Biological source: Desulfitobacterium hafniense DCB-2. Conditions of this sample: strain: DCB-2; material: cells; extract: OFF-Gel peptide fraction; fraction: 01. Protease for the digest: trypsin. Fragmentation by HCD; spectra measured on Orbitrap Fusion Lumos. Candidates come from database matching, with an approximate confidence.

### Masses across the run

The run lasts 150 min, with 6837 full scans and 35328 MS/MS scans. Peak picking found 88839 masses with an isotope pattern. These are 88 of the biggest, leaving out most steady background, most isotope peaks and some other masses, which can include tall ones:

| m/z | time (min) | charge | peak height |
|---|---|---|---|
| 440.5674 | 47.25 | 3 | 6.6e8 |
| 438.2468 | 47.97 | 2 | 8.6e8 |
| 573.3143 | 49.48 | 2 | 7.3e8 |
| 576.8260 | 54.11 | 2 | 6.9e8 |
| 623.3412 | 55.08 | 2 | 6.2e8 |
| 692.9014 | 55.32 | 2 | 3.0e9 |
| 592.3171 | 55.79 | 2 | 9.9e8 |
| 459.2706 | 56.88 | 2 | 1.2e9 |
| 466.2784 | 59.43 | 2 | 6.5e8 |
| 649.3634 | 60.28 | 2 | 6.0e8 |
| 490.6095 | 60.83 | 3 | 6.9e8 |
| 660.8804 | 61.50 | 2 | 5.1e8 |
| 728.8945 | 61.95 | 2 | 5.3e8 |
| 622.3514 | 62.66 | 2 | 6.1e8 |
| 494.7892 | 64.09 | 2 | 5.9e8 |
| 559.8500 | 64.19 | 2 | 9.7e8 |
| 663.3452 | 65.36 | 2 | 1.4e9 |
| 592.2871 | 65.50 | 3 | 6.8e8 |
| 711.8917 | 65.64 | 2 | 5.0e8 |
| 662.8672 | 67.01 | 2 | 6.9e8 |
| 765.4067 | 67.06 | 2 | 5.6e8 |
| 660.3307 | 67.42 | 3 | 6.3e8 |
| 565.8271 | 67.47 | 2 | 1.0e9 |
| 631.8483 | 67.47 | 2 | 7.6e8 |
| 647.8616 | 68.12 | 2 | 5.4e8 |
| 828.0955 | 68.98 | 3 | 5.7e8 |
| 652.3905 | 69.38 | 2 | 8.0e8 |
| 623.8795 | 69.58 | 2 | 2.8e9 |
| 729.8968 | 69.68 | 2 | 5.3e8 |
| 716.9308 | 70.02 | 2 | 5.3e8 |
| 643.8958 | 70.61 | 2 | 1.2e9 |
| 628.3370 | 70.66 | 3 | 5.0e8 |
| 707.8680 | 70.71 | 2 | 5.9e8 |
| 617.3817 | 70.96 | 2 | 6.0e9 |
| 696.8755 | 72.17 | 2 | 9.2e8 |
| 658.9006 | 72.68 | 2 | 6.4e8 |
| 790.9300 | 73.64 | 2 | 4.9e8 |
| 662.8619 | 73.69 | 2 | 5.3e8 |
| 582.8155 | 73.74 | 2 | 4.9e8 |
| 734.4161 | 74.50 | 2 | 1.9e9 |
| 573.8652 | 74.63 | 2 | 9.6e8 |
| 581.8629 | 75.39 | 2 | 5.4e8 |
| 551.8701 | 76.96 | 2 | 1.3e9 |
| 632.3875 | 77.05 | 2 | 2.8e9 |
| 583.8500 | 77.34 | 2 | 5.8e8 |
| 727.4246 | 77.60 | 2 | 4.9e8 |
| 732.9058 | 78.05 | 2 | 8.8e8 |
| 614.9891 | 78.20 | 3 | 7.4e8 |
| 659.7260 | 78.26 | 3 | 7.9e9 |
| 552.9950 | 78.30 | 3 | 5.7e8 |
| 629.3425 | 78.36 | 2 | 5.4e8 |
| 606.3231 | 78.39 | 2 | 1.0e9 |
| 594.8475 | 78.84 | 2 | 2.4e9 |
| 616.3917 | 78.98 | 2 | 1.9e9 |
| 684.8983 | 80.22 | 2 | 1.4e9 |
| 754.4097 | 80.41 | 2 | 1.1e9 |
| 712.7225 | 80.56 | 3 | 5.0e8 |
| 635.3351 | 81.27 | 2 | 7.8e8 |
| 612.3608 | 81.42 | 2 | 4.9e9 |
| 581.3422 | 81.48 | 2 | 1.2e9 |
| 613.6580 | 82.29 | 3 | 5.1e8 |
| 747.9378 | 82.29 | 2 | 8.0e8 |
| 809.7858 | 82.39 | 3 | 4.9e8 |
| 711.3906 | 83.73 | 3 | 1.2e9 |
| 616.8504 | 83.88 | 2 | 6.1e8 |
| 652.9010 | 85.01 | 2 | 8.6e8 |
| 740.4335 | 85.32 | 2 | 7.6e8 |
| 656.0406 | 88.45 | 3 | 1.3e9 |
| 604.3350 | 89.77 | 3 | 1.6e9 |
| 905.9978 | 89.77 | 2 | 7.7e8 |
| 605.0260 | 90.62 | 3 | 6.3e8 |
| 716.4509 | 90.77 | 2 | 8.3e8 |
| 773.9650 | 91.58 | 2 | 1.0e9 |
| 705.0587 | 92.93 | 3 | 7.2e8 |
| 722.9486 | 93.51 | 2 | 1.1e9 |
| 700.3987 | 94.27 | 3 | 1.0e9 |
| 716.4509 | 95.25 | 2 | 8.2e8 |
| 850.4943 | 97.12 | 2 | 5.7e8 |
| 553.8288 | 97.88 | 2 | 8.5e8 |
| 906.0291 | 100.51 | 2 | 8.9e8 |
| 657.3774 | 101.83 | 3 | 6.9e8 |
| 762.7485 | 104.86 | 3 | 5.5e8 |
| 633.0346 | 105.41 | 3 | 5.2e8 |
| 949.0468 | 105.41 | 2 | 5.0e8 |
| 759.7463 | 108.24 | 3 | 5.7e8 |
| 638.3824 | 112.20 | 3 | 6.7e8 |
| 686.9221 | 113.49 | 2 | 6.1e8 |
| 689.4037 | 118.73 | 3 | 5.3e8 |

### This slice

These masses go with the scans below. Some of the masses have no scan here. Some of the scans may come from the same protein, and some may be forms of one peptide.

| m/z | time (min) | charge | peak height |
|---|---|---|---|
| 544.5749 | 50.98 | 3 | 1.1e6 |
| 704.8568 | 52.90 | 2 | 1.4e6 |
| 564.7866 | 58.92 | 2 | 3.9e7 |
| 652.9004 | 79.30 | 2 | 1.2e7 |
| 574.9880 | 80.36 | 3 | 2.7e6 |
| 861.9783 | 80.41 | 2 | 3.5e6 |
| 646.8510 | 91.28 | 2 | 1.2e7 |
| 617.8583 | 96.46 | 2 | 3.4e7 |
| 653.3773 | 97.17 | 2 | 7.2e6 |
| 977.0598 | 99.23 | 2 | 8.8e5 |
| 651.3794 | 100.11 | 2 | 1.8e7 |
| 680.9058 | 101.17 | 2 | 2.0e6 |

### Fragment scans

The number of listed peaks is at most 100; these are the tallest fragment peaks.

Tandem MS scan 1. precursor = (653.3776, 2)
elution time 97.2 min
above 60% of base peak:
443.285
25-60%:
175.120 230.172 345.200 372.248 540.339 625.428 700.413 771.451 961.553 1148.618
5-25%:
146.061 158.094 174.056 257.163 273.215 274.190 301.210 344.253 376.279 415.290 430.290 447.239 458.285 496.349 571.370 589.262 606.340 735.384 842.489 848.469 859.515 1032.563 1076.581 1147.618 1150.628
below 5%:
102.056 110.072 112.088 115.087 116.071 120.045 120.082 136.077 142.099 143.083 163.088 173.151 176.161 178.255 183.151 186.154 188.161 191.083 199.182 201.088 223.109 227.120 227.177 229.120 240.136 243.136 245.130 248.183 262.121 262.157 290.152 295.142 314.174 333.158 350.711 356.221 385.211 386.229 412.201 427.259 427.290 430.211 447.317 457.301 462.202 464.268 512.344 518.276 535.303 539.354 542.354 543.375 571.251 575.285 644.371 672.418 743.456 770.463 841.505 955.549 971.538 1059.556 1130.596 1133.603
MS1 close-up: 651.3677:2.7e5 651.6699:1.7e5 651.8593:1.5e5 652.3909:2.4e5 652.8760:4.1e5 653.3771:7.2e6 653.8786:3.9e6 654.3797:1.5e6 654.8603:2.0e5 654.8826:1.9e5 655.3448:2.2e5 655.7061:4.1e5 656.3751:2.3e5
ID: [TMT6plex]-DILEAAW[Trp->Kynurenin]VR
Est. probability: 90%
Protein: Phenylalanine--tRNA ligase alpha subunit (pheS, B8G0L8)
What each peak is: 102.056 immonium E, 112.088 immonium R-17, 158.094 y1-17, 175.120 y1, 230.172 intact tag, 257.163 y2-17, 274.190 y2, 314.174 internal-LEA, 333.158 internal-AAW[Trp->Kynurenin], 345.200 b1, 356.221 internal-ILE, 385.211 internal-LEAA, 427.259 internal-ILEA, 430.290 a2, 447.239 y3-17, 458.285 b2, 462.202 internal-EAAW[Trp->Kynurenin], 464.268 y3, 518.276 y4-17, 535.303 y4, 543.375 a3, 571.370 b3, 606.340 y5, 644.371 p-18^2, 672.418 a4, 700.413 b4, 735.384 y6, 743.456 a5, 771.451 b5, 842.489 b6, 848.469 y7, 961.553 y8, 1032.563 b7

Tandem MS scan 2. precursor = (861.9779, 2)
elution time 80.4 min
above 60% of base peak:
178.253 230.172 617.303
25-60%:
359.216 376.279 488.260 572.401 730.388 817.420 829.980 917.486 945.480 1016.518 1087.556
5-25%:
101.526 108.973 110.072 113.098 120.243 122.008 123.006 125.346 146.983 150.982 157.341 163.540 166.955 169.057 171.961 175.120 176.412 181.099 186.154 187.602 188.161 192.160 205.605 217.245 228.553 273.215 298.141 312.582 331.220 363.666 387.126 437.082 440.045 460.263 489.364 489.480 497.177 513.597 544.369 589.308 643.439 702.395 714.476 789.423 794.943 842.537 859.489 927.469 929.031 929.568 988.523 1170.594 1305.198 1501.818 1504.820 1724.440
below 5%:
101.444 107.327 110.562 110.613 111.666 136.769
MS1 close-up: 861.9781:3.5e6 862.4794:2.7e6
ID: [TMT6plex]-EEELSQAAM[Oxidation]LK[TMT6plex]
Est. probability: 99%
Protein: Phenylalanine--tRNA ligase alpha subunit (pheS, B8G0L8)
What each peak is: 230.172 intact tag, 331.220 a1, 359.216 b1, 376.279 y1, 460.263 a2, 488.260 b2, 489.364 y2, 572.401 y3-64, 589.308 a3, 617.303 b3, 643.439 y4-64, 702.395 a4, 714.476 y5-64, 730.388 b4, 789.423 a5, 817.420 b5, 829.980 p-64^2, 842.537 y6-64, 917.486 a6, 927.469 b6-18, 929.568 y7-64, 945.480 b6, 988.523 a7, 1016.518 b7, 1087.556 b8, 1170.594 b9-64

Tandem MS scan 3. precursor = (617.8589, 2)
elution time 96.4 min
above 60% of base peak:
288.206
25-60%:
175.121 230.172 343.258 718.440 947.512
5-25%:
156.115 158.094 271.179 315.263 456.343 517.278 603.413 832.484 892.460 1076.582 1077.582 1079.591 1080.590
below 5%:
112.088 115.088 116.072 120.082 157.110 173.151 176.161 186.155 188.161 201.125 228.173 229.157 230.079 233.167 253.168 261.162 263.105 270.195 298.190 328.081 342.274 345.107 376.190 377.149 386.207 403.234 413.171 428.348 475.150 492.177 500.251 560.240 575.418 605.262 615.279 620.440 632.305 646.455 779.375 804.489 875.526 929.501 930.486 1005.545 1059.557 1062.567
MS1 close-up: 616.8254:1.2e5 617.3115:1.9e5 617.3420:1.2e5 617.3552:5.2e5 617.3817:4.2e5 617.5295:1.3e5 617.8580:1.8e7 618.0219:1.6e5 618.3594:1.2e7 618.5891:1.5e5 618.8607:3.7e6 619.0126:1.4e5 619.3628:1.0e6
ID: [TMT6plex]-LLFDNDLR
Est. probability: 99%
Protein: Phenylalanine--tRNA ligase alpha subunit (pheS, B8G0L8)
What each peak is: 112.088 immonium R-17, 120.082 immonium F, 157.110 y1-18, 158.094 y1-17, 175.121 y1, 230.079 internal-DN, 230.172 intact tag, 233.167 internal-LF-28, 261.162 internal-LF, 263.105 internal-FD, 270.195 y2-18, 271.179 y2-17, 288.206 y2, 315.263 a1, 343.258 b1, 345.107 internal-DND, 376.190 internal-LFD, 377.149 internal-FDN, 386.207 y3-17, 403.234 y3, 428.348 a2, 456.343 b2, 492.177 internal-FDND, 500.251 y4-17, 517.278 y4, 575.418 a3, 603.413 b3, 615.279 y5-17, 632.305 y5, 718.440 b4, 779.375 y6, 804.489 a5, 832.484 b5, 892.460 y7, 929.501 b6-18, 930.486 b6-17, 947.512 b6

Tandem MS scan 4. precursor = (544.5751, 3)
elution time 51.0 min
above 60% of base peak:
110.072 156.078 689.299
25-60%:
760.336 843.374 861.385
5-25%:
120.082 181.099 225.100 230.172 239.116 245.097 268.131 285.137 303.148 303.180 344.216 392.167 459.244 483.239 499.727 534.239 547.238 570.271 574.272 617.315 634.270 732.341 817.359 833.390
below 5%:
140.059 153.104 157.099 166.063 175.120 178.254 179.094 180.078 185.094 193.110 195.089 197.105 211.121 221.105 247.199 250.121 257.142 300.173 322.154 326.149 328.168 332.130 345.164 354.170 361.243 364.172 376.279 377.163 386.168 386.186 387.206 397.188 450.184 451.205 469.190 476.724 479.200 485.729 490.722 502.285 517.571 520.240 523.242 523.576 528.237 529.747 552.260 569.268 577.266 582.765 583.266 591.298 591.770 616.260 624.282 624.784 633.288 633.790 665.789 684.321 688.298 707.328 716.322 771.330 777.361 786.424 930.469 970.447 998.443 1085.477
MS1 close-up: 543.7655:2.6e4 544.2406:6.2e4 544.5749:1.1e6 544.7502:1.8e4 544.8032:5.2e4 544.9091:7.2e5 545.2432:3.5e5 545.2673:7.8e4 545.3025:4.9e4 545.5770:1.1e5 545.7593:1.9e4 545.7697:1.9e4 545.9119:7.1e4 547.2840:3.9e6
ID: [TMT6plex]-NDDDATHSPM[Oxidation]FH
Est. probability: 99%
Protein: Phenylalanine--tRNA ligase alpha subunit (pheS, B8G0L8)
What each peak is: 110.072 immonium H, 120.082 immonium F, 156.078 y1, 157.099 internal-SP-28, 185.094 internal-SP, 197.105 internal-HS-28, 211.121 internal-TH-28, 221.105 internal-TH-18, 225.100 internal-HS, 230.172 intact tag, 239.116 internal-TH, 245.097 internal-PM[Oxidation], 285.137 y2-18, 303.148 y2, 322.154 internal-HSP, 326.149 internal-THS, 332.130 internal-SPM[Oxidation], 344.216 b1, 354.170 y6-64^2, 377.163 y6-18^2, 386.168 y6^2, 386.186 y3-64, 392.167 internal-PM[Oxidation]F, 397.188 internal-ATHS, 450.184 y3, 459.244 b2, 469.190 internal-HSPM[Oxidation], 479.200 internal-SPM[Oxidation]F, 483.239 y4-64, 490.722 b7-18^2, 499.727 b7^2, 523.242 p-64^3, 523.576 p-64^3 isotope, 534.239 b8-18^2, 547.238 y4, 570.271 y5-64, 574.272 b3, 582.765 b9-18^2, 583.266 b9-18^2 isotope, 591.770 b9^2, 616.260 y5-18, 634.270 y5, 689.299 b4, 707.328 y6-64, 732.341 a5, 760.336 b5, 771.330 y6, 833.390 a6, 843.374 b6-18, 861.385 b6, 970.447 a7, 998.443 b7, 1085.477 b8

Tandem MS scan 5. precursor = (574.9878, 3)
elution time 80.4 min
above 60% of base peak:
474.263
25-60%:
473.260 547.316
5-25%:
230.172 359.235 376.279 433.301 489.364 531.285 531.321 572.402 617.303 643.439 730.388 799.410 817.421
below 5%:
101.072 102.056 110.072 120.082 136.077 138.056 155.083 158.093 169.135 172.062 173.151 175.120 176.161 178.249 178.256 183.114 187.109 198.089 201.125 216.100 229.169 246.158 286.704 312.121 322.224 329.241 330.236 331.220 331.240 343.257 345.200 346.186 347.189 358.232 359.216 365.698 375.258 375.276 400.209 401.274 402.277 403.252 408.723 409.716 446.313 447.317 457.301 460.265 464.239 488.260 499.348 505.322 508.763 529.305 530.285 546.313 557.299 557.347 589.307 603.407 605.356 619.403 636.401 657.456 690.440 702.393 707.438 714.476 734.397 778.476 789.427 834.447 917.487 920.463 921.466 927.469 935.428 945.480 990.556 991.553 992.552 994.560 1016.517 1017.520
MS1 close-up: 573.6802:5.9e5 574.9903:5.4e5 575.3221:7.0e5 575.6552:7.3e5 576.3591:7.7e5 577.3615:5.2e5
The same neutral mass as scan 2, at another charge and at about the same time. The peaks in common include scan 2's b2, b3, b4, b5, b6, b7, y1 and y2.
ID: [TMT6plex]-EEELSQAAM[Oxidation]LK[TMT6plex]
Est. probability: 99%
Protein: Phenylalanine--tRNA ligase alpha subunit (pheS, B8G0L8)
What each peak is: 101.072 immonium Q, 102.056 immonium E, 230.172 intact tag, 331.220 a1, 359.216 b1, 376.279 y1, 460.265 a2, 488.260 b2, 489.364 y2, 572.402 y3-64, 589.307 a3, 617.303 b3, 636.401 y3, 643.439 y4-64, 702.393 a4, 707.438 y4, 714.476 y5-64, 730.388 b4, 778.476 y5, 789.427 a5, 799.410 b5-18, 817.421 b5, 917.487 a6, 927.469 b6-18, 945.480 b6, 1016.517 b7, 1017.520 b7 isotope

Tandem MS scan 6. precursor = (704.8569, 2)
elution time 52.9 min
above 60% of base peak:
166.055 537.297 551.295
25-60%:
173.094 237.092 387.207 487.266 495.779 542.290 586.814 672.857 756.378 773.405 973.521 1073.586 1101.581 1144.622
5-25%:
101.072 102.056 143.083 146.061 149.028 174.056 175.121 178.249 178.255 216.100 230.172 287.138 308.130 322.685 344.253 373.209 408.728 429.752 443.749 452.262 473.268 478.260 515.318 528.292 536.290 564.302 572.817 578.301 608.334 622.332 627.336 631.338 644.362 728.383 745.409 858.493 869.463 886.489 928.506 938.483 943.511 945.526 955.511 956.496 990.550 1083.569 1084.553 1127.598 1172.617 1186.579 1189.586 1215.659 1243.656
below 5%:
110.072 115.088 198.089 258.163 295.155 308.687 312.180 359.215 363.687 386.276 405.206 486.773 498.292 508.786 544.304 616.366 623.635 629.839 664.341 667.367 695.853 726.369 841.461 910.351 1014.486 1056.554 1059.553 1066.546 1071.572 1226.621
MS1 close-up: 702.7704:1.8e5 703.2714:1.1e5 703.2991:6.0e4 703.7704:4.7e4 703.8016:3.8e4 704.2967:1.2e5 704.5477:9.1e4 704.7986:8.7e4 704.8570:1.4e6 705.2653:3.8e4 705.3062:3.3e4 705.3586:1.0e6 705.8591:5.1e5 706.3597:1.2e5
ID: [TMT6plex]-REEELSQAAM[Oxidation]
Est. probability: 99%
Protein: Phenylalanine--tRNA ligase alpha subunit (pheS, B8G0L8)
What each peak is: 101.072 immonium Q, 102.056 immonium E, 115.088 internal-AA-28, 143.083 internal-AA, 166.055 y1, 173.094 y2-64, 198.089 internal-SQ-18, 216.100 internal-SQ, 230.172 intact tag, 237.092 y2, 287.138 internal-SQA, 308.130 y3, 386.276 b1, 443.749 b5^2, 478.260 b6-18^2, 487.266 b6^2, 498.292 b2-17, 515.318 b2, 542.290 b7-18^2, 551.295 b7^2, 578.301 b8-17^2, 586.814 b8^2, 616.366 a3, 622.332 b9^2, 627.336 b3-17, 644.362 b3, 672.857 p-64^2, 695.853 p-18^2, 745.409 a4, 756.378 b4-17, 773.405 b4, 858.493 a5, 869.463 b5-17, 886.489 b5, 945.526 a6, 955.511 b6-18, 956.496 b6-17, 973.521 b6, 1073.586 a7, 1083.569 b7-18, 1084.553 b7-17, 1101.581 b7, 1144.622 a8, 1172.617 b8, 1215.659 a9, 1226.621 b9-17, 1243.656 b9

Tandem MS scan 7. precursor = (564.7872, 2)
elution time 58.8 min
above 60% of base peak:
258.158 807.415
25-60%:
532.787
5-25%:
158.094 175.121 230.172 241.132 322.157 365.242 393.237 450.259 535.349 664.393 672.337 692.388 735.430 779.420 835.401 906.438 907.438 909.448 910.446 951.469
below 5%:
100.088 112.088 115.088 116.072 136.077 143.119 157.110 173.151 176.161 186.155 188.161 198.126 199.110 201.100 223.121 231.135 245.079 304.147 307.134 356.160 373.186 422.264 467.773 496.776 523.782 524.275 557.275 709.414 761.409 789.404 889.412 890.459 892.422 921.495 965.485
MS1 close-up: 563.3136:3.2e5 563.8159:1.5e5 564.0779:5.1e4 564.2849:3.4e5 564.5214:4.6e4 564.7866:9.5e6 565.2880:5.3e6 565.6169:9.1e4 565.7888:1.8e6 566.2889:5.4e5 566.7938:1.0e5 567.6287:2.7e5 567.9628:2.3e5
ID: [TMT6plex]-YGIEDM[Oxidation]R
Est. probability: 98%
Protein: Phenylalanine--tRNA ligase alpha subunit (pheS, B8G0L8)
What each peak is: 112.088 immonium R-17, 136.077 immonium Y, 157.110 y1-18, 158.094 y1-17, 175.121 y1, 230.172 intact tag, 258.158 y2-64, 304.147 y2-18, 322.157 y2, 365.242 a1, 373.186 y3-64, 393.237 b1, 422.264 a2, 450.259 b2, 532.787 p-64^2, 535.349 a3, 664.393 a4, 672.337 y6-64, 692.388 b4, 779.420 a5, 789.404 b5-18, 807.415 b5, 890.459 b6-64

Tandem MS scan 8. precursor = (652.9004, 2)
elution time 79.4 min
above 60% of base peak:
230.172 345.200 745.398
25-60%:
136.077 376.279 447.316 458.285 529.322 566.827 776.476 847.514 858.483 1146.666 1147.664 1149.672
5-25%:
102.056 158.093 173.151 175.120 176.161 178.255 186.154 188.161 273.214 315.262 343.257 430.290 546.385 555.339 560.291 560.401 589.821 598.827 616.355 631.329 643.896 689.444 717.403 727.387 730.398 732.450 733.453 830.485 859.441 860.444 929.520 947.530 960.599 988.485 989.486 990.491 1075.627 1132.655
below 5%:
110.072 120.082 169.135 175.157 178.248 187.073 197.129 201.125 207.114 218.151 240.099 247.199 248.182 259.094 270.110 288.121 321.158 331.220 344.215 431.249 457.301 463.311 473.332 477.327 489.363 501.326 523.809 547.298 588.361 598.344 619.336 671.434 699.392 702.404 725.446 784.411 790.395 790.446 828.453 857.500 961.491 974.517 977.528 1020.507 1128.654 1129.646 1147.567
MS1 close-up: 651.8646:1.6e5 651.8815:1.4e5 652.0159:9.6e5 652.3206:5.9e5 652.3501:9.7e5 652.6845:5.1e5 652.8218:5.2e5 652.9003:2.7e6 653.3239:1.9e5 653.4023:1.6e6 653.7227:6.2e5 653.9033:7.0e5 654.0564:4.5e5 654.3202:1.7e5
ID: [TMT6plex]-DIASEIAK[TMT6plex]
Est. probability: 99%
Protein: Sulfur relay protein, TusE/DsrC/DsvC family (Dhaf_0853, B8FX30)
What each peak is: 102.056 immonium E, 230.172 intact tag, 270.110 internal-ASE-18, 288.121 internal-ASE, 345.200 b1, 376.279 y1, 430.290 a2, 447.316 y2, 458.285 b2, 501.326 a3, 529.322 b3, 560.401 y3, 588.361 a4, 598.344 b4-18, 616.355 b4, 643.896 p-18^2, 671.434 y4-18, 689.444 y4, 717.403 a5, 727.387 b5-18, 745.398 b5, 776.476 y5, 830.485 y6-17, 847.514 y6, 858.483 b6, 929.520 b7, 960.599 y7

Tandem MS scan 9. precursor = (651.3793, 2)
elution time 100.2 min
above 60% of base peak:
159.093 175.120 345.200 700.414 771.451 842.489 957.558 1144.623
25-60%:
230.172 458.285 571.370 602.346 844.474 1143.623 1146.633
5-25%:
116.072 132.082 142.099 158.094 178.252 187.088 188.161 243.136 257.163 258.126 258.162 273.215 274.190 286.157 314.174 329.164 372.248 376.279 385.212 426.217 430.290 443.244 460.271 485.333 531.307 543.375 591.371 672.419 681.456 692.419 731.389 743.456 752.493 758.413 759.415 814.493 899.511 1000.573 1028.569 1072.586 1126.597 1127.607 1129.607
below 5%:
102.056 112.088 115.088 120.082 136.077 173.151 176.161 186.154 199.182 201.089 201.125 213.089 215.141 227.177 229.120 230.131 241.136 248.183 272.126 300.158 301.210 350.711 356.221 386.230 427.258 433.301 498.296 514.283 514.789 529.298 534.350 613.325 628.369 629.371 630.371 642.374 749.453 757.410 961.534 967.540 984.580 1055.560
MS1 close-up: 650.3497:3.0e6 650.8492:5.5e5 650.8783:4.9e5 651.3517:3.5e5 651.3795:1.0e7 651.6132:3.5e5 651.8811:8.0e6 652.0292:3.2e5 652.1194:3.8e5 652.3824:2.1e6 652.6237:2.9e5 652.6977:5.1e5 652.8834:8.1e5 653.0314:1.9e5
Against scan 1, this peptide measures about 4.00 Da lighter. Shared peaks include scan 1's b1, b2, b3, b4, b5, b6, y1 and y2. Moved by the same mass: scan 1's b7 to 1028.569, y3 to 460.271, y4 to 531.307, y5 to 602.346, y6 to 731.389.
ID: [TMT6plex]-DILEAAWVR
Est. probability: 99%
Protein: Phenylalanine--tRNA ligase alpha subunit (pheS, B8G0L8)
What each peak is: 102.056 immonium E, 112.088 immonium R-17, 158.094 y1-17, 159.093 immonium W, 175.120 y1, 199.182 internal-IL-28, 201.089 internal-EA, 215.141 internal-LE-28, 227.177 internal-IL, 230.131 internal-AW-28, 230.172 intact tag, 243.136 internal-LE, 257.163 y2-17, 258.126 internal-AW, 258.162 internal-WV-28, 272.126 internal-EAA, 274.190 y2, 286.157 internal-WV, 314.174 internal-LEA, 329.164 internal-AAW, 345.200 b1, 356.221 internal-ILE, 385.212 internal-LEAA, 427.258 internal-ILEA, 430.290 a2, 443.244 y3-17, 458.285 b2, 460.271 y3, 514.283 y4-17, 531.307 y4, 543.375 a3, 571.370 b3, 602.346 y5, 642.374 p-18^2, 672.419 a4, 700.414 b4, 731.389 y6, 743.456 a5, 771.451 b5, 814.493 a6, 842.489 b6, 844.474 y7, 957.558 y8, 1000.573 a7, 1028.569 b7

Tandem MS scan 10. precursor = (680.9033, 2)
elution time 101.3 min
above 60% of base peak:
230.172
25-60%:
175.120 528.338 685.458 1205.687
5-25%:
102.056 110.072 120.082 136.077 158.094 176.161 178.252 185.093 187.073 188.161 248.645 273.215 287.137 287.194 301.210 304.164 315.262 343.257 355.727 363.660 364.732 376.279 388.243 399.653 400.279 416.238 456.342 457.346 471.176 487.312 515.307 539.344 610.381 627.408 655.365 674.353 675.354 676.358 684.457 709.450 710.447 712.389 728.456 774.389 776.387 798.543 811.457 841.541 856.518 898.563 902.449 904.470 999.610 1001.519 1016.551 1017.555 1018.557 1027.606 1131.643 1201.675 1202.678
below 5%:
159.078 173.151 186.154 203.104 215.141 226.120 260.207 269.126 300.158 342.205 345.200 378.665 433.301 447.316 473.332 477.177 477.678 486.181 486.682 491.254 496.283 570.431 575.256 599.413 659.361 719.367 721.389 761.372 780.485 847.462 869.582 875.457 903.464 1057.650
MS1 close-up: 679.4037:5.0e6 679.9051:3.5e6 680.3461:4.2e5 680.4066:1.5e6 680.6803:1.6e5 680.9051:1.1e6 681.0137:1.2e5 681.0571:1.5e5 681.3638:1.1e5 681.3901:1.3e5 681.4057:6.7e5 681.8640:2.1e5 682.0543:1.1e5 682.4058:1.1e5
ID: [TMT6plex]-AVQVTLGEITT
Est. probability: 90%
Protein: 2-alkenal reductase (Dhaf_1070, B8FZQ6)
What each peak is: 102.056 y1-18, 203.104 y2-18, 230.172 intact tag, 273.215 a1, 301.210 b1, 400.279 b2, 528.338 b3, 599.413 a4, 610.381 b4-17, 627.408 b4, 710.447 b5-18, 728.456 b5, 841.541 b6, 898.563 b7, 999.610 a8, 1027.606 b8

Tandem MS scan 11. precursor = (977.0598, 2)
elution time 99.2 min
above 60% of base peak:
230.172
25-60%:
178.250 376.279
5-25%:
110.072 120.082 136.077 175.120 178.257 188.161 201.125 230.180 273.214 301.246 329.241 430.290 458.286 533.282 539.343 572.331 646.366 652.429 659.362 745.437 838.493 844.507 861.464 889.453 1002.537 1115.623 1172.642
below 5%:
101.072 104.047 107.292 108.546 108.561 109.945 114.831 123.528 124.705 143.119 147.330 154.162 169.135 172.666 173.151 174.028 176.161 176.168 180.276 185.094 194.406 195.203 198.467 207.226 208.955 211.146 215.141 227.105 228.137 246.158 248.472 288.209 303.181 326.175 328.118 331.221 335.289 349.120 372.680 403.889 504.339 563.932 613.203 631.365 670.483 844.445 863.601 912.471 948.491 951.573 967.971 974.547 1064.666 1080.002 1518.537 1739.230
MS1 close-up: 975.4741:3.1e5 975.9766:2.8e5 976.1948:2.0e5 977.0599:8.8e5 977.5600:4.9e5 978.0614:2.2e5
ID: [TMT6plex]-VENSTELIGEIYK[TMT6plex]
Est. probability: 99%
Protein: 2-alkenal reductase (Dhaf_1070, B8FZQ6)
What each peak is: 136.077 immonium Y, 230.172 intact tag, 301.246 a1, 329.241 b1, 376.279 y1, 430.290 a2, 458.286 b2, 539.343 y2, 572.331 b3, 631.365 a4, 652.429 y3, 659.362 b4, 838.493 y5, 861.464 a6, 889.453 b6, 951.573 y6, 974.547 a7, 1002.537 b7, 1064.666 y7, 1115.623 b8, 1172.642 b9

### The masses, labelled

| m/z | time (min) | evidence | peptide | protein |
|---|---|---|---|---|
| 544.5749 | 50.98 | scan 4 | [TMT6plex]-NDDDATHSPM[Oxidation]FH | pheS |
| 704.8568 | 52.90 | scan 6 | [TMT6plex]-REEELSQAAM[Oxidation] | pheS |
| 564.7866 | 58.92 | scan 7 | [TMT6plex]-YGIEDM[Oxidation]R | pheS |
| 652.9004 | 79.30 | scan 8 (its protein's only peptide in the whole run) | [TMT6plex]-DIASEIAK[TMT6plex] | Sulfur relay protein, TusE/DsrC/DsvC family (B8FX30) (rests on one peptide) |
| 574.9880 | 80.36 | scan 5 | [TMT6plex]-EEELSQAAM[Oxidation]LK[TMT6plex] | pheS |
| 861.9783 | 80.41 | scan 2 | [TMT6plex]-EEELSQAAM[Oxidation]LK[TMT6plex] | pheS |
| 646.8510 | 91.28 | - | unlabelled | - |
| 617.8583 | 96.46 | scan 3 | [TMT6plex]-LLFDNDLR | pheS |
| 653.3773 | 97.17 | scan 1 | [TMT6plex]-DILEAAW[Trp->Kynurenin]VR | pheS |
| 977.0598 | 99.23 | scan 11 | [TMT6plex]-VENSTELIGEIYK[TMT6plex] | 2-alkenal reductase (B8FZQ6) |
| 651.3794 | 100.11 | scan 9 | [TMT6plex]-DILEAAWVR | pheS |
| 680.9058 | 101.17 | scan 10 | [TMT6plex]-AVQVTLGEITT | 2-alkenal reductase (B8FZQ6) |

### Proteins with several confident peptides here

- Scans 1, 2, 3, 4, 5, 6, 7 and 9: 6 peptides of Phenylalanine--tRNA ligase alpha subunit (pheS, B8G0L8). These scans cover residues 66-86, 199-210 and 321-335 of its 340 residues.
- Scans 10 and 11: 2 peptides of 2-alkenal reductase (Dhaf_1070, B8FZQ6). These scans cover residues 352-364 and 383-393 of its 393 residues.